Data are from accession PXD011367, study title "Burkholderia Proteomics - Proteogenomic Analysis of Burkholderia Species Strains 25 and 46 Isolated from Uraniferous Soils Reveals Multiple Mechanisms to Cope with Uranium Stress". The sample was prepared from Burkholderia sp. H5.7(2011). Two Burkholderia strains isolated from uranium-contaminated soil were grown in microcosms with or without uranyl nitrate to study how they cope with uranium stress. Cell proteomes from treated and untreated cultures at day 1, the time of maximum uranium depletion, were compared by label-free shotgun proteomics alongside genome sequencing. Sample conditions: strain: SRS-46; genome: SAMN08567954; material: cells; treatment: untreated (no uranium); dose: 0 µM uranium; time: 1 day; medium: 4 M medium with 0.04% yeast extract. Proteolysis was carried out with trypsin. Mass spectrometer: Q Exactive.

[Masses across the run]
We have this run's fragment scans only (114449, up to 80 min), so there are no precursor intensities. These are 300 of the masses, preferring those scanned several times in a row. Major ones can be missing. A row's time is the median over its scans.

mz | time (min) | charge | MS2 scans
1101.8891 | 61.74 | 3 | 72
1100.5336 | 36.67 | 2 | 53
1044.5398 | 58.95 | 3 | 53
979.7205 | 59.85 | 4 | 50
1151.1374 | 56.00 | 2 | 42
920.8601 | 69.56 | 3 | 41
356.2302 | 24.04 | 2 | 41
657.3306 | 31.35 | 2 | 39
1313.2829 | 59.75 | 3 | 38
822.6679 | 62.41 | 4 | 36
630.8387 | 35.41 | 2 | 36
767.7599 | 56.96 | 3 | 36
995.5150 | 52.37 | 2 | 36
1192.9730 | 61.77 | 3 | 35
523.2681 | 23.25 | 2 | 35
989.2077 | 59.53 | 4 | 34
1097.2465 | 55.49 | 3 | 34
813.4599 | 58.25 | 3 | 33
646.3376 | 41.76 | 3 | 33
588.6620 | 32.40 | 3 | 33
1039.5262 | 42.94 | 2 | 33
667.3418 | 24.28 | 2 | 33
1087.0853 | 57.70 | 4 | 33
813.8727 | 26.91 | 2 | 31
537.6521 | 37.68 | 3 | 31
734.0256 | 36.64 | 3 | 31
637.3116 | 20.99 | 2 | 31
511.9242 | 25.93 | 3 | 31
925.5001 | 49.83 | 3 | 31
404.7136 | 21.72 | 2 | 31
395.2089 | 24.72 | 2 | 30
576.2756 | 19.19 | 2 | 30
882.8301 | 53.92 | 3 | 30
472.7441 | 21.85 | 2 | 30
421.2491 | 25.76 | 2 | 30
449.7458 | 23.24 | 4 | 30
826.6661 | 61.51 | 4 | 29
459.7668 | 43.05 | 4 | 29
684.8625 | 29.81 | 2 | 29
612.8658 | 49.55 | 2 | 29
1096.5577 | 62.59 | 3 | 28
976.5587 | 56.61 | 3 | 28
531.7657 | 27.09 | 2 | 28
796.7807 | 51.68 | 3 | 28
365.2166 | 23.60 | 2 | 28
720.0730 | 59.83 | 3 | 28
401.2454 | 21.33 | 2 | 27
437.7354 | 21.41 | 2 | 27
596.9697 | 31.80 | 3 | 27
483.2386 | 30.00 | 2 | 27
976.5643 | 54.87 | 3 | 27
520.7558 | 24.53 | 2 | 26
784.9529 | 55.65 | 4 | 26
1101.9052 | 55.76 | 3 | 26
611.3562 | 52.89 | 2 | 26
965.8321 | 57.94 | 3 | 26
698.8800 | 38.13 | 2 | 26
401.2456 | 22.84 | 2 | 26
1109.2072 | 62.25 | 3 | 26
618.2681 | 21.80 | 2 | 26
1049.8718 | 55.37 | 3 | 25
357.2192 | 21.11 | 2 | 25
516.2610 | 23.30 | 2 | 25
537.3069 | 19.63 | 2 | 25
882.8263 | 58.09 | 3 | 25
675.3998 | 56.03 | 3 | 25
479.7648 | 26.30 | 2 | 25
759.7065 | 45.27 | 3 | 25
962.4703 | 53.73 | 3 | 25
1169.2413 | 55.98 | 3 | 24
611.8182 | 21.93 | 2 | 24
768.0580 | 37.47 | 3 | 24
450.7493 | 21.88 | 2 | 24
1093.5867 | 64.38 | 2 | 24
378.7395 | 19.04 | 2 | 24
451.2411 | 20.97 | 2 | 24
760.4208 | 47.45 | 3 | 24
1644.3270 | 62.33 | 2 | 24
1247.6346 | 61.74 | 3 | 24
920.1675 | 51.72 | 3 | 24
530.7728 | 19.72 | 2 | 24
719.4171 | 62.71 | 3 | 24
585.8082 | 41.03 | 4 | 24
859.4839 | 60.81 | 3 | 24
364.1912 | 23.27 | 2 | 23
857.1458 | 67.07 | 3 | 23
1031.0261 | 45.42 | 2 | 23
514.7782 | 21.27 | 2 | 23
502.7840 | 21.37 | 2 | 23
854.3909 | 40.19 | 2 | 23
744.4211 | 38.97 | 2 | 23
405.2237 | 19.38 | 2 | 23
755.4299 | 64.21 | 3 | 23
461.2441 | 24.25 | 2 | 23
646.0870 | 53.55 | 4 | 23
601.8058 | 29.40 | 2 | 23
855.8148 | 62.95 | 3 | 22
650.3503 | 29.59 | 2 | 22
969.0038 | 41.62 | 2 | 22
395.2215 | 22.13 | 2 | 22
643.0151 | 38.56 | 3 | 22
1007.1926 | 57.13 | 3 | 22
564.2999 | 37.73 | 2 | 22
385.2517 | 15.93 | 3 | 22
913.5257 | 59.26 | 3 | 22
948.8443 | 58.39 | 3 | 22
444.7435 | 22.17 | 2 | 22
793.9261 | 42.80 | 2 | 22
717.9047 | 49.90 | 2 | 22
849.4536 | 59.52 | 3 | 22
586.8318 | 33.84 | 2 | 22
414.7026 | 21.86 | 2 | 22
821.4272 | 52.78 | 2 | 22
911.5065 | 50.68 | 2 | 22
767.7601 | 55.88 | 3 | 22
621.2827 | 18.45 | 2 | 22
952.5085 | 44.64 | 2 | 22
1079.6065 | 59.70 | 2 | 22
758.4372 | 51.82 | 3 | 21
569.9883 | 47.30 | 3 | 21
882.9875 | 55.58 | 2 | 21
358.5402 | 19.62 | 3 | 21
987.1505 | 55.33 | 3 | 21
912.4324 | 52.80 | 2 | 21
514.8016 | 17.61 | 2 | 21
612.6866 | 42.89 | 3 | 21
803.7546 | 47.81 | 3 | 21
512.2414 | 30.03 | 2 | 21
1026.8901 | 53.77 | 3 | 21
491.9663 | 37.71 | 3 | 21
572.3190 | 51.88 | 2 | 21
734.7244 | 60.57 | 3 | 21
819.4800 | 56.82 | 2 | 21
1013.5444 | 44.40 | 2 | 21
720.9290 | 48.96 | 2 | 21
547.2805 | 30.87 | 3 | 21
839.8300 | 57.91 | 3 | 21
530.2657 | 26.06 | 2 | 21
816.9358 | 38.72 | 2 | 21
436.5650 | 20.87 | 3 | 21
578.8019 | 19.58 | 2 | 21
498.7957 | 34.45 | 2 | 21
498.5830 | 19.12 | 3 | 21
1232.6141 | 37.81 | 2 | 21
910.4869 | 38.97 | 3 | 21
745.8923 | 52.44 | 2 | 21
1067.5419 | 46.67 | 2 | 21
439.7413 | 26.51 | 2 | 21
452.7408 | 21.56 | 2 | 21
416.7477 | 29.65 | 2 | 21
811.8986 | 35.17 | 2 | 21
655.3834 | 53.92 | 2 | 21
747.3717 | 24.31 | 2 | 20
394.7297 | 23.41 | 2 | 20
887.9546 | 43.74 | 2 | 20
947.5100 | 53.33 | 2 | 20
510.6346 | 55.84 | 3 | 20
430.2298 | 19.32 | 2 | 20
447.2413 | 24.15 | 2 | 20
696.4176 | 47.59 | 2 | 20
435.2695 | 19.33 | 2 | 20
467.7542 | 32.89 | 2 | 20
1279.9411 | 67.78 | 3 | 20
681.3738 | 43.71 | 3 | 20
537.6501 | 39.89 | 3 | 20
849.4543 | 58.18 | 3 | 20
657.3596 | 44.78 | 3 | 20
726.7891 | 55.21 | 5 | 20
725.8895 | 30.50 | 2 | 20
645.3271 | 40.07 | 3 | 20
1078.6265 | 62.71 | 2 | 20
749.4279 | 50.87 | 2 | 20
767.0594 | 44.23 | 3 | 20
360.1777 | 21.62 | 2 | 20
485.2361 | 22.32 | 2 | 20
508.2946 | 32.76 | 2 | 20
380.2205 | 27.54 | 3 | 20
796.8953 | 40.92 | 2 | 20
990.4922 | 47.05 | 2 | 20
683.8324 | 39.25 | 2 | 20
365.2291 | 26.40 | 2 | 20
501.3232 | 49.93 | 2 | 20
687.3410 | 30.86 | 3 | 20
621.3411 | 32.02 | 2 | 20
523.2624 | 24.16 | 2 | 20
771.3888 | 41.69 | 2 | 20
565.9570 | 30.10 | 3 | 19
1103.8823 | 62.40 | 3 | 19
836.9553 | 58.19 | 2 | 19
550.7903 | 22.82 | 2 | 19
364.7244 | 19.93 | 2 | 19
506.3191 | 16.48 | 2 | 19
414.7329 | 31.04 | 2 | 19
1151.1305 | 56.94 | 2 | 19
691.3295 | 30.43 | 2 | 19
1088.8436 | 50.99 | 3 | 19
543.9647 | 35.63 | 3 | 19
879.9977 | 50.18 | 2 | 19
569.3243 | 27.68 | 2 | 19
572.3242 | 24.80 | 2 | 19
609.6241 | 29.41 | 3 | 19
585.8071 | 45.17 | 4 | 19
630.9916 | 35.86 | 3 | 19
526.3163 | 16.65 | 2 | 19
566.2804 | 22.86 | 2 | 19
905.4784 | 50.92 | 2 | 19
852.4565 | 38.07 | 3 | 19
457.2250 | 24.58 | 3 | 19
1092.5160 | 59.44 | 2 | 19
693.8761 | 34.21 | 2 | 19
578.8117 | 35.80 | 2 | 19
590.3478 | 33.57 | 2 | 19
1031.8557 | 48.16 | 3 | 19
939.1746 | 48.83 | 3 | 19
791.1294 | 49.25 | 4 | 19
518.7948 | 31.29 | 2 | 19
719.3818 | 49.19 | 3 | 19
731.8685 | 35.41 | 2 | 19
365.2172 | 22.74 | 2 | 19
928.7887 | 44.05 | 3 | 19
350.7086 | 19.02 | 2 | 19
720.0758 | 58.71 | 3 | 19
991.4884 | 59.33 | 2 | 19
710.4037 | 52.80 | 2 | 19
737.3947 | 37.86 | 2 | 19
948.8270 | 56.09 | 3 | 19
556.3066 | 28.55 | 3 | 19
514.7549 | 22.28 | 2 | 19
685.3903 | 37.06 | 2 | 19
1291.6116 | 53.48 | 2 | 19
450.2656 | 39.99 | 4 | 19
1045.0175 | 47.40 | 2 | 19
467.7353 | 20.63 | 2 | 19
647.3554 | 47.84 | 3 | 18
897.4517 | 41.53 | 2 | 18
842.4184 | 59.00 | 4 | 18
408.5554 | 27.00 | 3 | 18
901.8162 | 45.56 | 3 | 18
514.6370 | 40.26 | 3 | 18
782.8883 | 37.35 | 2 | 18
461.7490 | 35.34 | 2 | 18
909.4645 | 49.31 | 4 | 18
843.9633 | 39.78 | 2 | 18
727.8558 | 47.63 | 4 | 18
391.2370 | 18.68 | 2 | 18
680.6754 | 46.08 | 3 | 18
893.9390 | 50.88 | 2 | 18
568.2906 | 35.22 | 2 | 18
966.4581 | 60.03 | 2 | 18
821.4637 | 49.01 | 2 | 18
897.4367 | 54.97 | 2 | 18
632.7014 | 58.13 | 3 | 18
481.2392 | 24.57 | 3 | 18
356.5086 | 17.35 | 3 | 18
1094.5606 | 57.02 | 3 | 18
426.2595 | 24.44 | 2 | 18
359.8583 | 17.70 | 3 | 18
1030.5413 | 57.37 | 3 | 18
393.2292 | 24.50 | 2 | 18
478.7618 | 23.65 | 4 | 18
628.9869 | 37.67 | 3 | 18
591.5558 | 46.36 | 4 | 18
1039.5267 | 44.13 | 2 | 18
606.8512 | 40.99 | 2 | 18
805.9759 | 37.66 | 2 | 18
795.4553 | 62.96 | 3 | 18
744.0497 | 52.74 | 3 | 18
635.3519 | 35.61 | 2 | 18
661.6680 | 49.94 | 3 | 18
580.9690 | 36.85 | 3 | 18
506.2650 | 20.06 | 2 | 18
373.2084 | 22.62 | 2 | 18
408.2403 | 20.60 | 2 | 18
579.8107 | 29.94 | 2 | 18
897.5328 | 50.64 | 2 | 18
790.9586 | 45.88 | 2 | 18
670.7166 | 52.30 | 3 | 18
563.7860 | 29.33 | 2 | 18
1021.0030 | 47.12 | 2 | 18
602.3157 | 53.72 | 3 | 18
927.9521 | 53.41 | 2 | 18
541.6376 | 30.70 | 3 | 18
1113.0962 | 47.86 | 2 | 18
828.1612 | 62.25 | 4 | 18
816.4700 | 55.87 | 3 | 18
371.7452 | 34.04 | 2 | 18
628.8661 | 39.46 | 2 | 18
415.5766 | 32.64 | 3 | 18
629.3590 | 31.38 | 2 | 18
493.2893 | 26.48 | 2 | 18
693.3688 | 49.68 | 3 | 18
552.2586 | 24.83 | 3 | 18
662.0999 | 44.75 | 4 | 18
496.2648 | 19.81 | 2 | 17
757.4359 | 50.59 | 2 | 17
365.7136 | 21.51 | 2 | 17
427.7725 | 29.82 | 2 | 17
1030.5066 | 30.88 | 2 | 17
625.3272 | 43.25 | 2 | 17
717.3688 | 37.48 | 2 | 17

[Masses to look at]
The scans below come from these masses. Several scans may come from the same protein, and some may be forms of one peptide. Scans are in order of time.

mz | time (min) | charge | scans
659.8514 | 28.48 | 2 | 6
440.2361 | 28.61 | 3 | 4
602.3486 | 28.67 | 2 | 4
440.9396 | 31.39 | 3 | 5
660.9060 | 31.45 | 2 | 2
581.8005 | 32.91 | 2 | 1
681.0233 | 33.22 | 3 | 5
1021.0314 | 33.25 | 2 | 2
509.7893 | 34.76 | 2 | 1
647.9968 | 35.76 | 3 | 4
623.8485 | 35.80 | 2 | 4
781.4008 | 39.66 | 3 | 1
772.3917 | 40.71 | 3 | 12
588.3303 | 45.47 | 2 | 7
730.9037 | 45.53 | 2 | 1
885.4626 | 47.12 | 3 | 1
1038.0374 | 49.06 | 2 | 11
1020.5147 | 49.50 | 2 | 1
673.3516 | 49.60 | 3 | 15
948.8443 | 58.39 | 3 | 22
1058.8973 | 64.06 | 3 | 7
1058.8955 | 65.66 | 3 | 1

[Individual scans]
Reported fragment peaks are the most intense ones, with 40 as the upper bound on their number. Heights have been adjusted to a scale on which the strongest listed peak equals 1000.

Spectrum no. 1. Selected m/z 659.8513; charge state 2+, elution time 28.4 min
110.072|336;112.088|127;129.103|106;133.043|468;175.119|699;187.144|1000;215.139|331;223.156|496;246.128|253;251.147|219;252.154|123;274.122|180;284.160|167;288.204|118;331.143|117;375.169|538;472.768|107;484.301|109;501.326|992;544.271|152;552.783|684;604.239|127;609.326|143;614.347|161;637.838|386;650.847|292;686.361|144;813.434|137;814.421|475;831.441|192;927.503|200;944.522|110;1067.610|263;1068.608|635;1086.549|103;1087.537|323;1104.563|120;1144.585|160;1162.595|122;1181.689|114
Likeliest peptide: TIC(cam)LGASDGLRR, firm, 99%
Source protein: ATP synthase subunit beta (atpD, P42468, Burkholderia cepacia)
Ions assigned:
| m/z | ion |
|---|---|
| 175.12 | y1 |
| 501.33 | y4 |
| 831.44 | y8 |
| 944.52 | y9 |
| 472.77 | y9^2 |
| 1104.56 | y10 |
| 552.78 | y10^2 |
| 609.33 | y11^2 |
| 215.14 | b2 |
| 375.17 | b3 |
| 1144.59 | b11 |
| 484.30 | y4-17 |
| 686.36 | y6-17 |
| 813.43 | y8-18 |
| 814.42 | y8-17 |
| 927.50 | y9-17 |
| 1086.55 | y10-18 |
| 1087.54 | y10-17 |
| 544.27 | y10-17^2 |
| 187.14 | a2 |
| 650.85 | p-18^2 |
| 246.13 | int. IC(cam)-28 |
| 274.12 | int. IC(cam) |
| 331.14 | int. C(cam)LG |
| 112.09 | immonium R-17 |
| 133.04 | immonium C(cam) |

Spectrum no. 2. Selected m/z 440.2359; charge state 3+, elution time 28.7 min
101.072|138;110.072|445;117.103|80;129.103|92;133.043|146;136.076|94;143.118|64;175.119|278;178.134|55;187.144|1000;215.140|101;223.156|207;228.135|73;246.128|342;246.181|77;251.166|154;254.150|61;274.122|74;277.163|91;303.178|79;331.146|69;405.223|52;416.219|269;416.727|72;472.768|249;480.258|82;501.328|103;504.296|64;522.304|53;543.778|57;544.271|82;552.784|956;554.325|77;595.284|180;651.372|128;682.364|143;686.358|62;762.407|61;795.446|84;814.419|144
The same neutral mass as scan 1, in a different charge state and at about the same time. The peaks in common include that scan's b2, y1, y4, y9^2 and y10^2.
Likeliest peptide: TIC(cam)LGASDGLRR, good, 90%
Source protein: ATP synthase subunit beta (atpD, P42468, Burkholderia cepacia)
Ions assigned:
| m/z | ion |
|---|---|
| 175.12 | y1 |
| 501.33 | y4 |
| 251.17 | y4^2 |
| 472.77 | y9^2 |
| 552.78 | y10^2 |
| 215.14 | b2 |
| 686.36 | y6-17 |
| 814.42 | y8-17 |
| 543.78 | y10-18^2 |
| 544.27 | y10-17^2 |
| 187.14 | a2 |
| 246.13 | int. IC(cam)-28 |
| 274.12 | int. IC(cam) |
| 331.15 | int. C(cam)LG |
| 133.04 | immonium C(cam) |

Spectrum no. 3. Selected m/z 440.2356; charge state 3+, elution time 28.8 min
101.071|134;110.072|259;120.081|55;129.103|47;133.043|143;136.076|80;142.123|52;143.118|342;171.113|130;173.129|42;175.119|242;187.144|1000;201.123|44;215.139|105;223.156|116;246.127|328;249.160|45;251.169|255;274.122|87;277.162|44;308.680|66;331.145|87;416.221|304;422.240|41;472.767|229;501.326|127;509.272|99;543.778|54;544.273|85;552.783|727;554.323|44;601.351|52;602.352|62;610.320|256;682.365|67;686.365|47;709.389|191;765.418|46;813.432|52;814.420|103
The same precursor as scan 2 and at about the same time. Recurring here: scan 2's b2, y1, y4, y4^2, y9^2 and y10^2.
Likeliest peptide: TIC(cam)LGASDGLRR, firm, 99%
Source protein: ATP synthase subunit beta (atpD, P42468, Burkholderia cepacia)
Ions assigned:
| m/z | ion |
|---|---|
| 175.12 | y1 |
| 501.33 | y4 |
| 251.17 | y4^2 |
| 308.68 | y5^2 |
| 416.22 | y8^2 |
| 472.77 | y9^2 |
| 552.78 | y10^2 |
| 215.14 | b2 |
| 686.37 | y6-17 |
| 813.43 | y8-18 |
| 814.42 | y8-17 |
| 543.78 | y10-18^2 |
| 544.27 | y10-17^2 |
| 187.14 | a2 |
| 246.13 | int. IC(cam)-28 |
| 274.12 | int. IC(cam) |
| 331.15 | int. C(cam)LG |
| 133.04 | immonium C(cam) |
Probably mixed in: GLVTSFQK [z=2] - b2 171.11, y3 422.24, y4 509.27, y5 610.32, y6 709.39

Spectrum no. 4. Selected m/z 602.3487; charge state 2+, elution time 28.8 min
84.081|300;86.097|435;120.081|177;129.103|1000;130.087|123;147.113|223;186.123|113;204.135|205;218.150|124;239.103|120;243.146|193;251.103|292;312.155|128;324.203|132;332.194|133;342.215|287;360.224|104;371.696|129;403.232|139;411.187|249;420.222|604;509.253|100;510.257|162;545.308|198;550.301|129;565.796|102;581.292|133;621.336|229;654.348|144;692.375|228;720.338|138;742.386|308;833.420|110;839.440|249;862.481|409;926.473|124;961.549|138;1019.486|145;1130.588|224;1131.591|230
Likeliest peptide: GGKVGLFGGAGVGK, firm, 99%
Source protein: ATP synthase subunit beta (atpD, P42468, Burkholderia cepacia)
Ions assigned:
| m/z | ion |
|---|---|
| 147.11 | y1 |
| 204.14 | y2 |
| 360.22 | y4 |
| 545.31 | y7 |
| 692.38 | y8 |
| 403.23 | y9^2 |
| 862.48 | y10 |
| 961.55 | y11 |
| 243.15 | b3 |
| 342.22 | b4 |
| 129.10 | y1-18 |
| 130.09 | y1-17 |
| 186.12 | y2-18 |
| 324.20 | b4-18 |
| 84.08 | immonium K-17 |
| 86.10 | immonium L/I |
| 120.08 | immonium F |

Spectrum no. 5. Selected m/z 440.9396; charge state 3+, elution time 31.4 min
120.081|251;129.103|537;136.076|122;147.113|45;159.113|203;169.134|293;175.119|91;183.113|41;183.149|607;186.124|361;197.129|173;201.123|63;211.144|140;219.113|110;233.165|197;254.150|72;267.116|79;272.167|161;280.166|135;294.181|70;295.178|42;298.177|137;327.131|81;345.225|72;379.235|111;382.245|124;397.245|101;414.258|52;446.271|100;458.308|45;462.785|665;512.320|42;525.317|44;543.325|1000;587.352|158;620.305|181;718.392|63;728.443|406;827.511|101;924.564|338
Likeliest peptide: PISVPVGKPTLGR, firm, 99%
Source protein: ATP synthase subunit beta (atpD, P42468, Burkholderia cepacia)
Ions assigned:
| m/z | ion |
|---|---|
| 175.12 | y1 |
| 345.23 | y3 |
| 446.27 | y4 |
| 543.33 | y5 |
| 272.17 | y5^2 |
| 728.44 | y7 |
| 827.51 | y8 |
| 414.26 | y8^2 |
| 924.56 | y9 |
| 462.79 | y9^2 |
| 512.32 | y10^2 |
| 211.14 | b2 |
| 298.18 | b3 |
| 397.25 | b4 |
| 525.32 | y5-18 |
| 280.17 | b3-18 |
| 379.24 | b4-18 |
| 183.15 | a2 |
| 169.13 | int. VP-28 |
| 183.11 | int. IS-18 |
| 186.12 | int. GK |
| 197.13 | int. VP |
| 201.12 | int. IS |
| 254.15 | int. PVG |
| 382.25 | int. PVGK |

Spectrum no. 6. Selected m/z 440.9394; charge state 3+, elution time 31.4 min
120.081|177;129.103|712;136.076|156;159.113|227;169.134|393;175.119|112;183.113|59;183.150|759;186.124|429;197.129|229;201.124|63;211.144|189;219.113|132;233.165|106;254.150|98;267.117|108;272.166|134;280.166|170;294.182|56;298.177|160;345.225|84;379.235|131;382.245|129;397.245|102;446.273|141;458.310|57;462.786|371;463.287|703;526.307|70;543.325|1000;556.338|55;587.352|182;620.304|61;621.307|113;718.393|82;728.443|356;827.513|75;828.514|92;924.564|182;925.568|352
Same precursor as scan 5 and at about the same time. Recurring here: that scan's y3, y4, y5, y5^2, y7, y8, y9 and y9^2.
Likeliest peptide: PISVPVGKPTLGR, firm, 99%
Source protein: ATP synthase subunit beta (atpD, P42468, Burkholderia cepacia)
Ions assigned:
| m/z | ion |
|---|---|
| 175.12 | y1 |
| 345.23 | y3 |
| 446.27 | y4 |
| 543.33 | y5 |
| 272.17 | y5^2 |
| 728.44 | y7 |
| 827.51 | y8 |
| 924.56 | y9 |
| 462.79 | y9^2 |
| 211.14 | b2 |
| 298.18 | b3 |
| 397.25 | b4 |
| 280.17 | b3-18 |
| 379.24 | b4-18 |
| 183.15 | a2 |
| 169.13 | int. VP-28 |
| 183.11 | int. IS-18 |
| 186.12 | int. GK |
| 197.13 | int. VP |
| 201.12 | int. IS |
| 254.15 | int. PVG |
| 382.25 | int. PVGK |

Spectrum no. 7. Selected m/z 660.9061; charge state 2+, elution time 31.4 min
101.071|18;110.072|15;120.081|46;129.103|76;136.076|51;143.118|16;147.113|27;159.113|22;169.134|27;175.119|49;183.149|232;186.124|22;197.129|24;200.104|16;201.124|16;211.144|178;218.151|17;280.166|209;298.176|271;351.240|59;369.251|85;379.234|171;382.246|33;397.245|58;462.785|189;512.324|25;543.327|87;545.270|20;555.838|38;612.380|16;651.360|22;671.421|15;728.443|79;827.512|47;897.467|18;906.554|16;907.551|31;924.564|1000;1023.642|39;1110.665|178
The same neutral mass as scan 5, at another charge and at about the same time. Recurring here: scan 5's b4, y1, y5, y7, y8, y9, y9^2 and y10^2.
Likeliest peptide: PISVPVGKPTLGR, firm, 99%
Source protein: ATP synthase subunit beta (atpD, P42468, Burkholderia cepacia)
Ions assigned:
| m/z | ion |
|---|---|
| 175.12 | y1 |
| 543.33 | y5 |
| 671.42 | y6 |
| 728.44 | y7 |
| 827.51 | y8 |
| 924.56 | y9 |
| 462.79 | y9^2 |
| 1023.64 | y10 |
| 512.32 | y10^2 |
| 1110.67 | y11 |
| 555.84 | y11^2 |
| 612.38 | y12^2 |
| 211.14 | b2 |
| 298.18 | b3 |
| 397.25 | b4 |
| 906.55 | y9-18 |
| 280.17 | b3-18 |
| 379.23 | b4-18 |
| 183.15 | a2 |
| 369.25 | a4 |
| 169.13 | int. VP-28 |
| 186.12 | int. GK |
| 197.13 | int. VP |
| 201.12 | int. IS |
| 382.25 | int. PVGK |

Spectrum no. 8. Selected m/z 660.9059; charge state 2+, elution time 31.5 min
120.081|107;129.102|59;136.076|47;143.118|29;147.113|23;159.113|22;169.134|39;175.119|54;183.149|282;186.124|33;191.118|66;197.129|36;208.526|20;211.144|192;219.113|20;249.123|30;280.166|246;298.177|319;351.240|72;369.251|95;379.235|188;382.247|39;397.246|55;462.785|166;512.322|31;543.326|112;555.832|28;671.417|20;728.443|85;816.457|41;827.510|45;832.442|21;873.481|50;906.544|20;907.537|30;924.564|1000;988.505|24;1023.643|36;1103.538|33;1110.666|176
Same neutral mass as scan 5, in a different charge state and at about the same time. The peaks in common include scan 5's b4, y1, y5, y7, y8, y9, y9^2 and y10^2.
Likeliest peptide: PISVPVGKPTLGR, firm, 99%
Source protein: ATP synthase subunit beta (atpD, P42468, Burkholderia cepacia)
Ions assigned:
| m/z | ion |
|---|---|
| 175.12 | y1 |
| 543.33 | y5 |
| 671.42 | y6 |
| 728.44 | y7 |
| 827.51 | y8 |
| 924.56 | y9 |
| 462.79 | y9^2 |
| 512.32 | y10^2 |
| 1110.67 | y11 |
| 555.83 | y11^2 |
| 211.14 | b2 |
| 298.18 | b3 |
| 397.25 | b4 |
| 907.54 | y9-17 |
| 280.17 | b3-18 |
| 379.24 | b4-18 |
| 183.15 | a2 |
| 369.25 | a4 |
| 169.13 | int. VP-28 |
| 186.12 | int. GK |
| 197.13 | int. VP |
| 382.25 | int. PVGK |

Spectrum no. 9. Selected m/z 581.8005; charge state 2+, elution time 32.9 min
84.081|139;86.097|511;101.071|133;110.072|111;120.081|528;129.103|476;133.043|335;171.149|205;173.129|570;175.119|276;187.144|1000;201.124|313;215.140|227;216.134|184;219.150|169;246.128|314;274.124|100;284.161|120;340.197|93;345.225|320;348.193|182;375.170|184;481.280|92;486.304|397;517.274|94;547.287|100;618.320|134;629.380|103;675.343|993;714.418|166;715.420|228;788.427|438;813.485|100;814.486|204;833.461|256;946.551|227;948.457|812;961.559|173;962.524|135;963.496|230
Against scan 3, the neutral mass is about 156.10 Da lighter. Shared peaks include scan 3's b2 and y1. Moved by the same mass: scan 3's y4 to 345.23 (y3 here).
Likeliest peptide: TIC(cam)LGASDGLR, firm, 99%
Source protein: ATP synthase subunit beta (atpD, P42468, Burkholderia cepacia)
Ions assigned:
| m/z | ion |
|---|---|
| 175.12 | y1 |
| 345.23 | y3 |
| 547.29 | y5 |
| 618.32 | y6 |
| 675.34 | y7 |
| 788.43 | y8 |
| 948.46 | y9 |
| 215.14 | b2 |
| 375.17 | b3 |
| 187.14 | a2 |
| 246.13 | int. IC(cam)-28 |
| 274.12 | int. IC(cam) |
| 86.10 | immonium L/I |
| 133.04 | immonium C(cam) |
Probably mixed in: SLFVIDPNKK [z=2] - b2 201.12, b3 348.19, y4 486.30, y6 714.42, y7 813.49

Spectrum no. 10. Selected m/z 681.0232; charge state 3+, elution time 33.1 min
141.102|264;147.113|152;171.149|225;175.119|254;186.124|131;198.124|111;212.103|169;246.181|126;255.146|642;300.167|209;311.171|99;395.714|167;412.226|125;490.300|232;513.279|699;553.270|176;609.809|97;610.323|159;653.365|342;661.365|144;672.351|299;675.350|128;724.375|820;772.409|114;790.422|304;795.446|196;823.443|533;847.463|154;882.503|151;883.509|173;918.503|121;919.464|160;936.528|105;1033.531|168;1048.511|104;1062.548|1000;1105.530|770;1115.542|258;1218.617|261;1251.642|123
Likeliest peptide: RQIDPNVIGEEHYTITR, firm, 99%
Source protein: a variant or close relative of ATP synthase subunit beta (atpD, P42468, Burkholderia cepacia)
Ions assigned:
| m/z | ion |
|---|---|
| 175.12 | y1 |
| 490.30 | y4 |
| 653.37 | y5 |
| 790.42 | y6 |
| 395.71 | y6^2 |
| 919.46 | y7 |
| 1048.51 | y8 |
| 1105.53 | y9 |
| 553.27 | y9^2 |
| 1218.62 | y10 |
| 609.81 | y10^2 |
| 513.28 | b4 |
| 724.38 | b6 |
| 823.44 | b7 |
| 412.23 | b7^2 |
| 936.53 | b8 |
| 1251.64 | b11 |
| 186.12 | y3-18^2 |
| 772.41 | y6-18 |
| 795.45 | a7 |
| 675.35 | p-17^3 |
| 212.10 | int. PN |
| 311.17 | int. PNV |
| 610.32 | int. PNVIGE |

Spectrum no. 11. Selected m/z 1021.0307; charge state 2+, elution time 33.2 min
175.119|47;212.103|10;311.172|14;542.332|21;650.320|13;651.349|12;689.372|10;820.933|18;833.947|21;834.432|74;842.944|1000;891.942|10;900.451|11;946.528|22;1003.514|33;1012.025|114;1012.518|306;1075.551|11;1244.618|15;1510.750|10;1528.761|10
Likeliest peptide: QIDPNVIGEEHYTITRR, good, 90%
Source protein: a variant or close relative of ATP synthase subunit beta (atpD, P42468, Burkholderia cepacia)
Ions assigned:
| m/z | ion |
|---|---|
| 175.12 | y1 |
| 946.53 | y7 |
| 1075.55 | y8 |
| 842.94 | y14^2 |
| 900.45 | y15^2 |
| 1244.62 | y10-17 |
| 833.95 | y14-18^2 |
| 834.43 | y14-17^2 |
| 891.94 | y15-17^2 |
| 650.32 | b6-17 |
| 1012.03 | p-18^2 |
| 1012.52 | p-17^2 |
| 212.10 | int. PN |
| 311.17 | int. PNV |

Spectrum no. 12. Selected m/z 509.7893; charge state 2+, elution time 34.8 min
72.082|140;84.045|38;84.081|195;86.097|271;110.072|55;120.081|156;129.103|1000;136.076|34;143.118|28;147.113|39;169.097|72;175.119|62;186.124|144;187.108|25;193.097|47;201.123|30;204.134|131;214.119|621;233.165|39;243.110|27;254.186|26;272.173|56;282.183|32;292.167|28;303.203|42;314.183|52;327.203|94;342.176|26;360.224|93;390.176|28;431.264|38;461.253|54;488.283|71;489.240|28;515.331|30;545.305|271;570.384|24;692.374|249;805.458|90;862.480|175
Compared with scan 4, this peptide measures about 185.12 Da lighter. The peaks in common include scan 4's y1, y2, y4, y7, y8 and y10.
Likeliest peptide: (cam)-VGLFGGAGVGK, good, 85%
Source protein: ATP synthase subunit beta (atpD, P42468, Burkholderia cepacia)
Ions assigned:
| m/z | ion |
|---|---|
| 147.11 | y1 |
| 204.13 | y2 |
| 303.20 | y3 |
| 360.22 | y4 |
| 431.26 | y5 |
| 488.28 | y6 |
| 545.31 | y7 |
| 692.37 | y8 |
| 805.46 | y9 |
| 862.48 | y10 |
| 214.12 | b2 |
| 327.20 | b3 |
| 187.11 | y2-17 |
| 129.10 | a1 |
| 186.12 | a2 |
| 243.11 | int. GGAG |
| 72.08 | immonium V |
| 84.08 | immonium K-17 |
| 86.10 | immonium L/I |
| 120.08 | immonium F |

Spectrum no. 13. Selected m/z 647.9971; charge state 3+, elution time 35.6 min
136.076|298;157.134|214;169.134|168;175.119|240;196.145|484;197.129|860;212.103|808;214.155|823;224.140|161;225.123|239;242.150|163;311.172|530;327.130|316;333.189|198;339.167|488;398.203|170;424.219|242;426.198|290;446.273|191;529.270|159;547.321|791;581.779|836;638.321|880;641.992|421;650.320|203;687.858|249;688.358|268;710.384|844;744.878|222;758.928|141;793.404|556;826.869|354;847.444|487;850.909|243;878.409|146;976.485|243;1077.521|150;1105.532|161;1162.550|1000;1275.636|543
Likeliest peptide: unassigned

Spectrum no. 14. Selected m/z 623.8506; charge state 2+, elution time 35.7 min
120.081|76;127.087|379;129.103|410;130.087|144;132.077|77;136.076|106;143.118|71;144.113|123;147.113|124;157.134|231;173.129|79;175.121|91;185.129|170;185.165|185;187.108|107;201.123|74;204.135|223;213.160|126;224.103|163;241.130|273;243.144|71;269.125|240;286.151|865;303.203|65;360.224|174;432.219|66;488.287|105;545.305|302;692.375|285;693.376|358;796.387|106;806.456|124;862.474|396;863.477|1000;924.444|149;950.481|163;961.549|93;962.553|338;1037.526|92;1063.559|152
Relative to scan 4, the neutral mass is about 43.00 Da heavier. Recurring here: that scan's y1, y2, y4, y7, y8, y10 and y11. Shifted by that mass: scan 4's b3 to 286.15.
Likeliest peptide: GGK(carb)VGLFGGAGVGK, tentative, 55%; alternatively (carb)-GGKVGLFGGAGVGK, speculative, 35%
Same sequence; the site is what is uncertain.
Source protein: ATP synthase subunit beta (atpD, P42468, Burkholderia cepacia)
Ions assigned for the leading candidate:
| m/z | ion |
|---|---|
| 147.11 | y1 |
| 204.14 | y2 |
| 303.20 | y3 |
| 360.22 | y4 |
| 488.29 | y6 |
| 545.31 | y7 |
| 692.38 | y8 |
| 862.47 | y10 |
| 961.55 | y11 |
| 286.15 | b3 |
| 129.10 | y1-18 |
| 130.09 | y1-17 |
| 187.11 | y2-17 |
| 269.13 | b3-17 |
| 120.08 | immonium F |

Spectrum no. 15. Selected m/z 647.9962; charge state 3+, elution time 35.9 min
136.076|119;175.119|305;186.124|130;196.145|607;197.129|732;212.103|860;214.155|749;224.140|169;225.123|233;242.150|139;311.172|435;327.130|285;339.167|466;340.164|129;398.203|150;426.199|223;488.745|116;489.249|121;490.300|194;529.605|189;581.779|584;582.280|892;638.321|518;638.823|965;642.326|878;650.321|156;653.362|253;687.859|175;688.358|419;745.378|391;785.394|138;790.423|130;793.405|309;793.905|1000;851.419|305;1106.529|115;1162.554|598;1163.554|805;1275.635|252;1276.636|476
Against scan 10, the neutral mass is about 99.08 Da lighter. The peaks in common include that scan's y1, y4, y5 and y6.
Likeliest peptide: QIDPNVIGEE(cam)HYTITR, fair, 70%; alternatively QIDPNVIGE(cam)EHYTITR, speculative, 15%
Same sequence; the site is what is uncertain.
Source protein: a variant or close relative of ATP synthase subunit beta (atpD, P42468, Burkholderia cepacia)
Ions assigned for the leading candidate:
| m/z | ion |
|---|---|
| 175.12 | y1 |
| 490.30 | y4 |
| 653.36 | y5 |
| 790.42 | y6 |
| 488.75 | y7^2 |
| 1162.55 | y9 |
| 581.78 | y9^2 |
| 1275.64 | y10 |
| 638.32 | y10^2 |
| 687.86 | y11^2 |
| 793.41 | y13^2 |
| 242.15 | b2 |
| 186.12 | y3-18^2 |
| 224.14 | b2-18 |
| 225.12 | b2-17 |
| 339.17 | b3-18 |
| 650.32 | b6-17 |
| 214.16 | a2 |
| 642.33 | p-17^3 |
| 212.10 | int. PN |
| 311.17 | int. PNV |
| 327.13 | int. DPN |
| 426.20 | int. DPNV |
| 136.08 | immonium Y |
| 489.25 | y7^2 iso1 |
| 1163.55 | y9 iso1 |

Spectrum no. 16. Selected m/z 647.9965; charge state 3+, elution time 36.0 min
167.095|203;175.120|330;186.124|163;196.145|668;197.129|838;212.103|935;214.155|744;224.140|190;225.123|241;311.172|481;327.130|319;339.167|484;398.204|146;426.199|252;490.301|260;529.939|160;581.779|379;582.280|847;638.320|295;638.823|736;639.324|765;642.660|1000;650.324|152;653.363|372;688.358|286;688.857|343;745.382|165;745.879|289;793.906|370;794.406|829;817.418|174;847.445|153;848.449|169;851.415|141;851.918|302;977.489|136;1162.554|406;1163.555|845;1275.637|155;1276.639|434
Likeliest peptide: QIDPNVIGEEH(cam)YTITR, tentative, 40%
Source protein: a variant or close relative of ATP synthase subunit beta (atpD, P42468, Burkholderia cepacia), if the peptide is right
Ions assigned:
| m/z | ion |
|---|---|
| 175.12 | y1 |
| 490.30 | y4 |
| 653.36 | y5 |
| 847.45 | y6 |
| 1162.55 | y9 |
| 581.78 | y9^2 |
| 1275.64 | y10 |
| 638.32 | y10^2 |
| 186.12 | y3-18^2 |
| 224.14 | b2-18 |
| 225.12 | b2-17 |
| 339.17 | b3-18 |
| 214.16 | a2 |
| 311.17 | int. PNV |
| 327.13 | int. DPN |
| 426.20 | int. DPNV |

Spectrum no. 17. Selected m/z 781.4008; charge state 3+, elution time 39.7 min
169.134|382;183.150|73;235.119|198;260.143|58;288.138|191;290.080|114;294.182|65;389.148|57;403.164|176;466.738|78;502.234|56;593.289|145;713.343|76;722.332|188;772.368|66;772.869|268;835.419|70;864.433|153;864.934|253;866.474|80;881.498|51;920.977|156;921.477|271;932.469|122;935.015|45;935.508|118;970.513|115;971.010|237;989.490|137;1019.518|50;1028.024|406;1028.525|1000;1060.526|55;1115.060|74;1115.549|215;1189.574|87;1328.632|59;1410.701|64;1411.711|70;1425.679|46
Likeliest peptide: (carb)-IMDVLGRPIDEAGPIESETTR, fair, 75%
Source protein: a variant or close relative of ATP synthase subunit beta (atpD, P42468, Burkholderia cepacia), if the peptide is right
Ions assigned:
| m/z | ion |
|---|---|
| 593.29 | y5 |
| 722.33 | y6 |
| 835.42 | y7 |
| 932.47 | y8 |
| 466.74 | y8^2 |
| 989.49 | y9 |
| 1060.53 | y10 |
| 1189.57 | y11 |
| 864.43 | y16^2 |
| 920.98 | y17^2 |
| 970.51 | y18^2 |
| 1028.02 | y19^2 |
| 288.14 | b2 |
| 403.16 | b3 |
| 502.23 | b4 |
| 1410.70 | b13 |
| 260.14 | a2 |
| 864.93 | y16^2 iso1 |
| 921.48 | y17^2 iso1 |
| 971.01 | y18^2 iso1 |
| 1411.71 | b13 iso1 |

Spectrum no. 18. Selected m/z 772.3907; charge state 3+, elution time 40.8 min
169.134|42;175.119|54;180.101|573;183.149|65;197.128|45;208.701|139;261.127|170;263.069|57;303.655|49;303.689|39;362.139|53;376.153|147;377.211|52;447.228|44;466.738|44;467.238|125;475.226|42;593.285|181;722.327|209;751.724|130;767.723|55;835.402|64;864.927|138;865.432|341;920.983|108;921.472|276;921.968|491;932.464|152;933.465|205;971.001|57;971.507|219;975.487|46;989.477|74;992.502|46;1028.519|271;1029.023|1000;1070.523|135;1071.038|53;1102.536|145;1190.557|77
Likeliest peptide: IM(ox)DVLGRPIDEAGPIESETTR, firm, 99%
Source protein: a variant or close relative of ATP synthase subunit beta (atpD, P42468, Burkholderia cepacia)
Ions assigned:
| m/z | ion |
|---|---|
| 175.12 | y1 |
| 377.21 | y3 |
| 593.29 | y5 |
| 722.33 | y6 |
| 835.40 | y7 |
| 932.46 | y8 |
| 466.74 | y8^2 |
| 989.48 | y9 |
| 920.98 | y17^2 |
| 261.13 | b2 |
| 376.15 | b3 |
| 475.23 | b4 |
| 1071.04 | b20^2 |
| 197.13 | b2-64 |
| 447.23 | a4 |
| 362.14 | int. M(ox)DV |

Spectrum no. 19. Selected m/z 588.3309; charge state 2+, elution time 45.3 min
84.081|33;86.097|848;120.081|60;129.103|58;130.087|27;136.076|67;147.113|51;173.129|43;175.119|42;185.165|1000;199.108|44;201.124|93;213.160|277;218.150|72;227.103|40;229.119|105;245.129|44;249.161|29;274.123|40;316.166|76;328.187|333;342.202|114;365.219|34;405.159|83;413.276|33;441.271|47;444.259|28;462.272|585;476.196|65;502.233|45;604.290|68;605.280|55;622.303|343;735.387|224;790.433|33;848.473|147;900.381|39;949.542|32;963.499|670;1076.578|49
Likeliest peptide: VIDLIC(cam)PFAK, firm, 99%
Source protein: ATP synthase subunit beta (atpD, P42468, Burkholderia cepacia)
Ions assigned:
| m/z | ion |
|---|---|
| 147.11 | y1 |
| 218.15 | y2 |
| 365.22 | y3 |
| 462.27 | y4 |
| 622.30 | y5 |
| 735.39 | y6 |
| 848.47 | y7 |
| 963.50 | y8 |
| 1076.58 | y9 |
| 213.16 | b2 |
| 328.19 | b3 |
| 441.27 | b4 |
| 129.10 | y1-18 |
| 130.09 | y1-17 |
| 201.12 | y2-17 |
| 444.26 | y4-18 |
| 605.28 | y5-17 |
| 185.17 | a2 |
| 413.28 | a4 |
| 229.12 | int. ID |
| 245.13 | int. PF |
| 274.12 | int. IC(cam) |
| 316.17 | int. PFA |
| 342.20 | int. IDL |
| 405.16 | int. C(cam)PF |
| 476.20 | int. C(cam)PFA |
| 502.23 | int. DLIC(cam) |
| 84.08 | immonium K-17 |
| 86.10 | immonium L/I |
| 120.08 | immonium F |

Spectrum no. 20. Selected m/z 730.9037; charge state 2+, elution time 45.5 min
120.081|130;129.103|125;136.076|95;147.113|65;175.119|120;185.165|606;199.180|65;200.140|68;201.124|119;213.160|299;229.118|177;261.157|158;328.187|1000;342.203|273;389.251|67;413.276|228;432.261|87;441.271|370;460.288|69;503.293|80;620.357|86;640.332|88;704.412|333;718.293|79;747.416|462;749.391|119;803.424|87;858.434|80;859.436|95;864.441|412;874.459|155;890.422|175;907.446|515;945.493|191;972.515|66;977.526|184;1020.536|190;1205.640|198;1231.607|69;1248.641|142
Against scan 19, this peptide measures about 285.15 Da heavier. Shared peaks include scan 19's b2, b3, b4 and y1. Shifted by that mass: that scan's y2 to 503.29 (y5 here), y4 to 747.42 (y7 here), y5 to 907.45 (y8 here), y6 to 1020.54 (y9 here), y8 to 1248.64 (y11 here).
Likeliest peptide: VIDLIC(cam)PFAK(carb)GGK, good, 90%
Source protein: ATP synthase subunit beta (atpD, P42468, Burkholderia cepacia)
Ions assigned:
| m/z | ion |
|---|---|
| 147.11 | y1 |
| 261.16 | y3 |
| 432.26 | y4 |
| 503.29 | y5 |
| 747.42 | y7 |
| 907.45 | y8 |
| 1020.54 | y9 |
| 1248.64 | y11 |
| 213.16 | b2 |
| 328.19 | b3 |
| 441.27 | b4 |
| 129.10 | y1-18 |
| 890.42 | y8-17 |
| 1231.61 | y11-17 |
| 185.17 | a2 |
| 413.28 | a4 |
| 201.12 | int. ID-28 |
| 229.12 | int. ID |
| 342.20 | int. IDL |
| 120.08 | immonium F |

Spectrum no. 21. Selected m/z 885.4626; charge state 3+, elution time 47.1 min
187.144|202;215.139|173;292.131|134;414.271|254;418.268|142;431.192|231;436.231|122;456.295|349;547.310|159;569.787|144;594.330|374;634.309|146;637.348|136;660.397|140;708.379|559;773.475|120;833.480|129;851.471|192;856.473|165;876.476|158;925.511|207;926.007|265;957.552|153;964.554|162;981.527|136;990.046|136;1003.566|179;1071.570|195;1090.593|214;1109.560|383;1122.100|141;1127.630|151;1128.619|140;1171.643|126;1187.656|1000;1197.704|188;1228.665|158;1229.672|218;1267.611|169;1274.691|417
Likeliest peptide: SIHQK(carb)APAFDELSPSTELLETGIK, good, 85%
Source protein: ATP synthase subunit beta (atpD, P42468, Burkholderia cepacia)
Ions assigned:
| m/z | ion |
|---|---|
| 418.27 | y4 |
| 547.31 | y5 |
| 660.40 | y6 |
| 773.48 | y7 |
| 1003.57 | y9 |
| 1090.59 | y10 |
| 1187.66 | y11 |
| 594.33 | y11^2 |
| 1274.69 | y12 |
| 637.35 | b5 |
| 708.38 | b6 |
| 876.48 | b8 |
| 569.79 | b10^2 |
| 1267.61 | b11 |
| 634.31 | b11^2 |
| 431.19 | int. PAFD |

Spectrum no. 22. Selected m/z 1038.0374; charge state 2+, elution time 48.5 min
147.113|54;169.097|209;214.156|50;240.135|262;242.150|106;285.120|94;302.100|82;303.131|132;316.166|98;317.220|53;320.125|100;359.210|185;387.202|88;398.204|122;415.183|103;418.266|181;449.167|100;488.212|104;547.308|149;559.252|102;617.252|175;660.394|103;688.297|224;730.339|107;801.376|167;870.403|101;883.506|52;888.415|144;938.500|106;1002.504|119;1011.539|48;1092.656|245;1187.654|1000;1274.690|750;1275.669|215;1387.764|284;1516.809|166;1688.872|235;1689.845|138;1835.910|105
Relative to scan 21, the neutral mass is about 579.31 Da lighter. The peaks in common include scan 21's y4, y5, y6, y11 and y12. Moved by the same mass: that scan's b11 to 688.30 (b6 here).
Likeliest peptide: APAFD(cam)ELSPSTELLETGIK, good, 90%
Source protein: ATP synthase subunit beta (atpD, P42468, Burkholderia cepacia)
Ions assigned:
| m/z | ion |
|---|---|
| 147.11 | y1 |
| 317.22 | y3 |
| 418.27 | y4 |
| 547.31 | y5 |
| 660.39 | y6 |
| 1187.65 | y11 |
| 1274.69 | y12 |
| 1387.76 | y13 |
| 1516.81 | y14 |
| 1688.87 | y15 |
| 1835.91 | y16 |
| 1002.50 | y18^2 |
| 169.10 | b2 |
| 240.14 | b3 |
| 387.20 | b4 |
| 559.25 | b5 |
| 688.30 | b6 |
| 801.38 | b7 |
| 888.42 | b8 |
| 870.40 | b8-18 |
| 359.21 | a4 |
| 302.10 | int. D(cam)E |
| 316.17 | int. PAF |
| 320.13 | int. FD(cam) |
| 415.18 | int. D(cam)EL |
| 449.17 | int. FD(cam)E |
| 488.21 | int. PAFD(cam) |
| 730.34 | int. PAFD(cam)EL |

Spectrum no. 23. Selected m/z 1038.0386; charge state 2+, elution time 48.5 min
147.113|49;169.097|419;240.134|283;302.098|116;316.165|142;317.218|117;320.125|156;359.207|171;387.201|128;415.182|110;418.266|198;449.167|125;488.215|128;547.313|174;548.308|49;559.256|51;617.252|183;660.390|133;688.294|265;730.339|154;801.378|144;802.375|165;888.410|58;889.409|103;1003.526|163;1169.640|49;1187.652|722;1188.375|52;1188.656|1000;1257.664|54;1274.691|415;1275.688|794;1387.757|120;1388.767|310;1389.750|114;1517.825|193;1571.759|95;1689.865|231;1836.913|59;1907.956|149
The same precursor as scan 22 and at about the same time. Shared peaks include that scan's y1, y3, y4, y5, y6, y11, y12 and y13.
Likeliest peptide: APAFD(cam)ELSPSTELLETGIK, fair, 70%; alternatively APAFDE(cam)LSPSTELLETGIK, speculative, 5%
Same sequence; the site is what is uncertain.
Source protein: ATP synthase subunit beta (atpD, P42468, Burkholderia cepacia), if the peptide is right
Ions assigned for the leading candidate:
| m/z | ion |
|---|---|
| 147.11 | y1 |
| 317.22 | y3 |
| 418.27 | y4 |
| 547.31 | y5 |
| 660.39 | y6 |
| 1187.65 | y11 |
| 1274.69 | y12 |
| 1387.76 | y13 |
| 169.10 | b2 |
| 240.13 | b3 |
| 387.20 | b4 |
| 559.26 | b5 |
| 688.29 | b6 |
| 801.38 | b7 |
| 888.41 | b8 |
| 1169.64 | y11-18 |
| 1257.66 | y12-17 |
| 359.21 | a4 |
| 302.10 | int. D(cam)E |
| 316.17 | int. PAF |
| 320.13 | int. FD(cam) |
| 415.18 | int. D(cam)EL |
| 449.17 | int. FD(cam)E |
| 488.22 | int. PAFD(cam) |
| 617.25 | int. PAFD(cam)E |
| 730.34 | int. PAFD(cam)EL |
| 1188.66 | y11 iso1 |

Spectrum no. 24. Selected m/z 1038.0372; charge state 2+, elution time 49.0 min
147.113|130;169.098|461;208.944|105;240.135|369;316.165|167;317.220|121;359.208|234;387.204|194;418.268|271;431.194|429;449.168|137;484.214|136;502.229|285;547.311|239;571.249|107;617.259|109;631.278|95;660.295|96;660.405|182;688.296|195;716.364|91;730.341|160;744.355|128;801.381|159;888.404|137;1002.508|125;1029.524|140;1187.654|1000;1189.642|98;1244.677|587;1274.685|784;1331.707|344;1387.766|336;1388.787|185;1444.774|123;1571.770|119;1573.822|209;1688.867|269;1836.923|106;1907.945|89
Same precursor as scan 22. A modification may sit on another residue here, which would move the fragments between the two sites. Shared peaks include scan 22's y3, y4, y5, y11, y12, y13, y15 and y18^2.
Likeliest peptide: APAFDE(cam)LSPSTELLETGIK, fair, 75%
Source protein: ATP synthase subunit beta (atpD, P42468, Burkholderia cepacia), if the peptide is right
Ions assigned:
| m/z | ion |
|---|---|
| 147.11 | y1 |
| 317.22 | y3 |
| 418.27 | y4 |
| 547.31 | y5 |
| 1187.65 | y11 |
| 1274.69 | y12 |
| 1387.77 | y13 |
| 1573.82 | y14 |
| 1688.87 | y15 |
| 1002.51 | y18^2 |
| 169.10 | b2 |
| 240.14 | b3 |
| 387.20 | b4 |
| 502.23 | b5 |
| 688.30 | b6 |
| 801.38 | b7 |
| 888.40 | b8 |
| 359.21 | a4 |
| 1029.52 | p-17^2 |
| 316.17 | int. PAF |
| 431.19 | int. PAFD |
| 449.17 | int. FDE(cam) |
| 617.26 | int. PAFDE(cam) |
| 730.34 | int. PAFDE(cam)L |

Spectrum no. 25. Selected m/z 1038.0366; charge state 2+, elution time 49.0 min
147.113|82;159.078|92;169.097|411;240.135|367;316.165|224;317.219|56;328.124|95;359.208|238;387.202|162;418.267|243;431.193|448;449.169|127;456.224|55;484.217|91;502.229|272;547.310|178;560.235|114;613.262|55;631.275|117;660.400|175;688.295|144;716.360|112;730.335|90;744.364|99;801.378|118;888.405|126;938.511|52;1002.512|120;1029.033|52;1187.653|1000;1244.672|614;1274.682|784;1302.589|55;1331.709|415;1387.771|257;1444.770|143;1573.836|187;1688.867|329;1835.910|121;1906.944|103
Likeliest peptide: unassigned

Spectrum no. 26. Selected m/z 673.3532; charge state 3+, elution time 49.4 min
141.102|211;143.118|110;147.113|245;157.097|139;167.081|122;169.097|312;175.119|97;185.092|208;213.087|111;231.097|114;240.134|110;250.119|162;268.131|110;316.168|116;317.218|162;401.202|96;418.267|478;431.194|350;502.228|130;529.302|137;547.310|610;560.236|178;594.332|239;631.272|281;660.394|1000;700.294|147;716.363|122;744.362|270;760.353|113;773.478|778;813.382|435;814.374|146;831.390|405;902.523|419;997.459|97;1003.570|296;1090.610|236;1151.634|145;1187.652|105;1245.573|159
Relative to scan 22, the neutral mass is about 57.02 Da lighter. The peaks in common include scan 22's b2, b3, y1, y3, y4, y5, y6 and y11. Moved by the same mass: that scan's b5 to 502.23, b6 to 631.27, b7 to 744.36, b8 to 831.39.
Likeliest peptide: APAFDELSPSTELLETGIK, firm, 99%
Source protein: ATP synthase subunit beta (atpD, P42468, Burkholderia cepacia)
Ions assigned:
| m/z | ion |
|---|---|
| 147.11 | y1 |
| 317.22 | y3 |
| 418.27 | y4 |
| 547.31 | y5 |
| 660.39 | y6 |
| 773.48 | y7 |
| 902.52 | y8 |
| 1003.57 | y9 |
| 1090.61 | y10 |
| 1187.65 | y11 |
| 594.33 | y11^2 |
| 169.10 | b2 |
| 240.13 | b3 |
| 502.23 | b5 |
| 631.27 | b6 |
| 744.36 | b7 |
| 831.39 | b8 |
| 1245.57 | b12 |
| 529.30 | y5-18 |
| 813.38 | b8-18 |
| 997.46 | b10-18 |
| 141.10 | a2 |
| 716.36 | a7 |
| 157.10 | int. SP-28 |
| 167.08 | int. SP-18 |
| 185.09 | int. SP |
| 213.09 | int. TE-18 |
| 231.10 | int. TE |
| 316.17 | int. PAF |
| 401.20 | int. LETG |
| 431.19 | int. PAFD |
| 560.24 | int. PAFDE |

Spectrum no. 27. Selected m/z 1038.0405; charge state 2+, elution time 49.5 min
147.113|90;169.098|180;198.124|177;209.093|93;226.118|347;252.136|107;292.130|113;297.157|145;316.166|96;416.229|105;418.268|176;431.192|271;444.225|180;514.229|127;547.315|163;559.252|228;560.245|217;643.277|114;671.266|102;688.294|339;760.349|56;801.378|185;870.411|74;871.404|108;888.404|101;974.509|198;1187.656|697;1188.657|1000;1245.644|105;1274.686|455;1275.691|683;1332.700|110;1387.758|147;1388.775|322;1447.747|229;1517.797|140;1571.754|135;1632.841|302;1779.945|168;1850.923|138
The same precursor as scan 22. A modification may sit on another residue here, which would move the fragments between the two sites. The peaks in common include scan 22's b7, b8, y1, y4, y5, y11, y12 and y13.
Likeliest peptide: (cam)-APAFDELSPSTELLETGIK, fair, 65%
Source protein: ATP synthase subunit beta (atpD, P42468, Burkholderia cepacia), if the peptide is right
Ions assigned:
| m/z | ion |
|---|---|
| 147.11 | y1 |
| 418.27 | y4 |
| 547.32 | y5 |
| 1187.66 | y11 |
| 1274.69 | y12 |
| 1387.76 | y13 |
| 226.12 | b2 |
| 297.16 | b3 |
| 444.23 | b4 |
| 559.25 | b5 |
| 688.29 | b6 |
| 801.38 | b7 |
| 888.40 | b8 |
| 870.41 | b8-18 |
| 198.12 | a2 |
| 416.23 | a4 |
| 169.10 | int. PA |
| 316.17 | int. PAF |
| 431.19 | int. PAFD |
| 1188.66 | y11 iso1 |
| 1275.69 | y12 iso1 |

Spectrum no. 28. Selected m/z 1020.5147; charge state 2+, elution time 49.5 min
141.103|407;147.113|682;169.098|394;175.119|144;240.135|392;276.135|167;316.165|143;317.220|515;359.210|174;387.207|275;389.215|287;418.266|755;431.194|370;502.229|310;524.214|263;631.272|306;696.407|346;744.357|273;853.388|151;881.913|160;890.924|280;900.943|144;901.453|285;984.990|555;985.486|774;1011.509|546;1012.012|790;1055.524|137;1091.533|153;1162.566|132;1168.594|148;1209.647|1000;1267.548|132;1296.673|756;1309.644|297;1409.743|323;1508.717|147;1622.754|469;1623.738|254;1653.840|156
Compared with scan 26, the neutral mass is about 21.98 Da heavier. The peaks in common include that scan's b2, b3, b5, b6, b7, y1, y3 and y4. Moved by the same mass: scan 26's b12 to 1267.55, y11 to 1209.65.
Likeliest peptide: APAFDELSPSTELLETGIK plus a sodium ion in place of a proton (+21.982 Da), site not determined, good, 90%
Source protein: ATP synthase subunit beta (atpD, P42468, Burkholderia cepacia)
Ions assigned:
| m/z | ion |
|---|---|
| 147.11 | y1 |
| 317.22 | y3 |
| 418.27 | y4 |
| 1209.65 | y11 |
| 1296.67 | y12 |
| 1409.74 | y13 |
| 1653.84 | y15 |
| 900.94 | y16^2 |
| 984.99 | y18^2 |
| 169.10 | b2 |
| 240.14 | b3 |
| 387.21 | b4 |
| 502.23 | b5 |
| 631.27 | b6 |
| 744.36 | b7 |
| 1267.55 | b12 |
| 1622.75 | b15 |
| 141.10 | a2 |
| 359.21 | a4 |
| 1011.51 | p-18^2 |
| 1012.01 | p-17^2 |
| 316.17 | int. PAF |
| 431.19 | int. PAFD |
| 985.49 | y18^2 iso1 |

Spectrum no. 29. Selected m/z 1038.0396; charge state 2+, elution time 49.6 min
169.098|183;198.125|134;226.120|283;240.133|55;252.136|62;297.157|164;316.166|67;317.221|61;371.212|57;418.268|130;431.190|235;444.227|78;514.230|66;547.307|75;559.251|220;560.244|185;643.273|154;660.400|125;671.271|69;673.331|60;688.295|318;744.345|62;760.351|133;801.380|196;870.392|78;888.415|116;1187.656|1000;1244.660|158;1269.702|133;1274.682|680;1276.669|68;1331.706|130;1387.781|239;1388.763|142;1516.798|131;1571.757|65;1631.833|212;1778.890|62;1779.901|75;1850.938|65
Same precursor as scan 22. A modification may sit on another residue here, which would move the fragments between the two sites. The peaks in common include that scan's y3, y4, y5, y6, y11, y12, y13 and y14.
Likeliest peptide: (cam)-APAFDELSPSTELLETGIK, tentative, 60%
Source protein: ATP synthase subunit beta (atpD, P42468, Burkholderia cepacia), if the peptide is right
Ions assigned:
| m/z | ion |
|---|---|
| 317.22 | y3 |
| 418.27 | y4 |
| 547.31 | y5 |
| 660.40 | y6 |
| 1187.66 | y11 |
| 1274.68 | y12 |
| 1387.78 | y13 |
| 1516.80 | y14 |
| 1631.83 | y15 |
| 1778.89 | y16 |
| 226.12 | b2 |
| 297.16 | b3 |
| 444.23 | b4 |
| 559.25 | b5 |
| 688.30 | b6 |
| 801.38 | b7 |
| 888.42 | b8 |
| 870.39 | b8-18 |
| 198.13 | a2 |
| 169.10 | int. PA |
| 316.17 | int. PAF |
| 1779.90 | y16 iso1 |

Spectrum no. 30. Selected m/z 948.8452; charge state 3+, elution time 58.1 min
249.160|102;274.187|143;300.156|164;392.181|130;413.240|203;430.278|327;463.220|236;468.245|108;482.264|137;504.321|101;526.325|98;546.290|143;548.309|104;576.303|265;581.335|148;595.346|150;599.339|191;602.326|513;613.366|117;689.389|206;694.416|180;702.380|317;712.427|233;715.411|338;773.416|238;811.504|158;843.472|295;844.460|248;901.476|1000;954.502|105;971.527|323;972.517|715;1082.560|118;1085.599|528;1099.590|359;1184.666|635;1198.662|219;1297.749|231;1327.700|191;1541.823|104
Likeliest peptide: IYDALILDGSELTLEVQQQLGDGVVR, firm, 99%
Source protein: ATP synthase subunit beta (atpD, P42468, Burkholderia cepacia)
Ions assigned:
| m/z | ion |
|---|---|
| 274.19 | y2 |
| 430.28 | y4 |
| 602.33 | y6 |
| 715.41 | y7 |
| 843.47 | y8 |
| 971.53 | y9 |
| 1099.59 | y10 |
| 1198.66 | y11 |
| 1327.70 | y12 |
| 1541.82 | y14 |
| 392.18 | b3 |
| 463.22 | b4 |
| 576.30 | b5 |
| 689.39 | b6 |
| 954.50 | y9-17 |
| 1082.56 | y10-17 |
| 249.16 | a2 |
| 548.31 | a5 |
| 300.16 | int. DAL |
| 413.24 | int. DALI |
Probably mixed in: VSLADLIVLAGAAGVEQAAK [z=2] - y5 546.29, b6 599.34, y7 702.38, b7 712.43, y8 773.42, y10 901.48, y11 972.52, y12 1085.60, y13 1184.67, y14 1297.75

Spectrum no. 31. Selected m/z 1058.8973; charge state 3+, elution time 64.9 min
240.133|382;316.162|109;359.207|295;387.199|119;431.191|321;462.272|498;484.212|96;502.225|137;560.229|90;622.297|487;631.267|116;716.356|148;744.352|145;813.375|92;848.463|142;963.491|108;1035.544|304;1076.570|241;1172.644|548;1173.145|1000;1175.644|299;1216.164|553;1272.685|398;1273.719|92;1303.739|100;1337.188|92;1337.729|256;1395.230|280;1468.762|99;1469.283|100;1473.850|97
Compared with scan 26, the neutral mass is about 1156.63 Da heavier. The peaks in common include that scan's b3, b5, b6 and b7. Shifted by that mass, divided by the ion's charge: scan 26's y1 to 1303.74 (y11 here), y3 to 1473.85 (y13 here), y11^2 to 1172.64 (y21^2 here).
Likeliest peptide: APAFDELSPSTELLETGIKVIDLIC(cam)PFAK, firm, 99%
Source protein: ATP synthase subunit beta (atpD, P42468, Burkholderia cepacia)
Ions assigned:
| m/z | ion |
|---|---|
| 462.27 | y4 |
| 622.30 | y5 |
| 848.46 | y7 |
| 963.49 | y8 |
| 1076.57 | y9 |
| 1175.64 | y10 |
| 1303.74 | y11 |
| 1473.85 | y13 |
| 1172.64 | y21^2 |
| 1216.16 | y22^2 |
| 1272.69 | y23^2 |
| 240.13 | b3 |
| 387.20 | b4 |
| 502.23 | b5 |
| 631.27 | b6 |
| 744.35 | b7 |
| 484.21 | b5-18 |
| 813.38 | b8-18 |
| 359.21 | a4 |
| 716.36 | a7 |
| 316.16 | int. PAF |
| 431.19 | int. PAFD |
| 560.23 | int. PAFDE |
| 1173.15 | y21^2 iso1 |

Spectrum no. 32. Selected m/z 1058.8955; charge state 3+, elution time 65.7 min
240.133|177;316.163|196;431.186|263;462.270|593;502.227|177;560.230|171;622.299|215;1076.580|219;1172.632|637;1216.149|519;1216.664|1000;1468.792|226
Same precursor as scan 31. The peaks in common include scan 31's b3, b5, y4, y5, y9, y21^2 and y22^2.
Likeliest peptide: APAFDELSPSTELLETGIKVIDLIC(cam)PFAK, good, 90%
Source protein: ATP synthase subunit beta (atpD, P42468, Burkholderia cepacia)
Ions assigned:
| m/z | ion |
|---|---|
| 462.27 | y4 |
| 622.30 | y5 |
| 1076.58 | y9 |
| 1172.63 | y21^2 |
| 1216.15 | y22^2 |
| 240.13 | b3 |
| 502.23 | b5 |
| 316.16 | int. PAF |
| 560.23 | int. PAFDE |

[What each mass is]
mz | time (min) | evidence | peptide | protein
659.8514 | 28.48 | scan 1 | TIC(cam)LGASDGLRR | atpD
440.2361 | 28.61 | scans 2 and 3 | TIC(cam)LGASDGLRR | atpD
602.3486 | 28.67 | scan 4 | GGKVGLFGGAGVGK | atpD
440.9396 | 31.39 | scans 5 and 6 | PISVPVGKPTLGR | atpD
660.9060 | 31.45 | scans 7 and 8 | PISVPVGKPTLGR | atpD
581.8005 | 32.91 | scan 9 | TIC(cam)LGASDGLR | atpD
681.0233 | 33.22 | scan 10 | RQIDPNVIGEEHYTITR | a variant or close relative of atpD
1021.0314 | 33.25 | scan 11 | QIDPNVIGEEHYTITRR | a variant or close relative of atpD
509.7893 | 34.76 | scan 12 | (cam)-VGLFGGAGVGK | atpD
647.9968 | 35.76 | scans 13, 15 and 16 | QIDPNVIGEE(cam)HYTITR (site uncertain) | a variant or close relative of atpD
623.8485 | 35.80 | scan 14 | GGK(carb)VGLFGGAGVGK (site uncertain) | atpD
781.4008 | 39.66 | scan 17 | (carb)-IMDVLGRPIDEAGPIESETTR (uncertain) | a variant or close relative of atpD, if the peptide is right
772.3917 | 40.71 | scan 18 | IM(ox)DVLGRPIDEAGPIESETTR | a variant or close relative of atpD
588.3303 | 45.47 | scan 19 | VIDLIC(cam)PFAK | atpD
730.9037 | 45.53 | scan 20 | VIDLIC(cam)PFAK(carb)GGK | atpD
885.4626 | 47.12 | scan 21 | SIHQK(carb)APAFDELSPSTELLETGIK | atpD
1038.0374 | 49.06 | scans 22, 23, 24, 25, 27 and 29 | APAFD(cam)ELSPSTELLETGIK | atpD
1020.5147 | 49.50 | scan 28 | APAFDELSPSTELLETGIK with a sodium ion in place of a proton (+21.982 Da); the site is not settled | atpD
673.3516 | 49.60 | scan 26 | APAFDELSPSTELLETGIK | atpD
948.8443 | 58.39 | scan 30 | IYDALILDGSELTLEVQQQLGDGVVR | atpD
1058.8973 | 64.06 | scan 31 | APAFDELSPSTELLETGIKVIDLIC(cam)PFAK | atpD
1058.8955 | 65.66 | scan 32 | APAFDELSPSTELLETGIKVIDLIC(cam)PFAK | atpD

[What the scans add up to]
- Scans 1, 2, 3, 4, 5, 6, 7, 8, 9, 10, 11, 12, 14, 15, 18, 19, 20, 21, 22, 26, 28, 30, 31 and 32: 15 peptides of ATP synthase subunit beta (atpD, P42468, Burkholderia cepacia) or of its close relatives. Scans 16, 17, 23, 24, 27 and 29 may belong here too.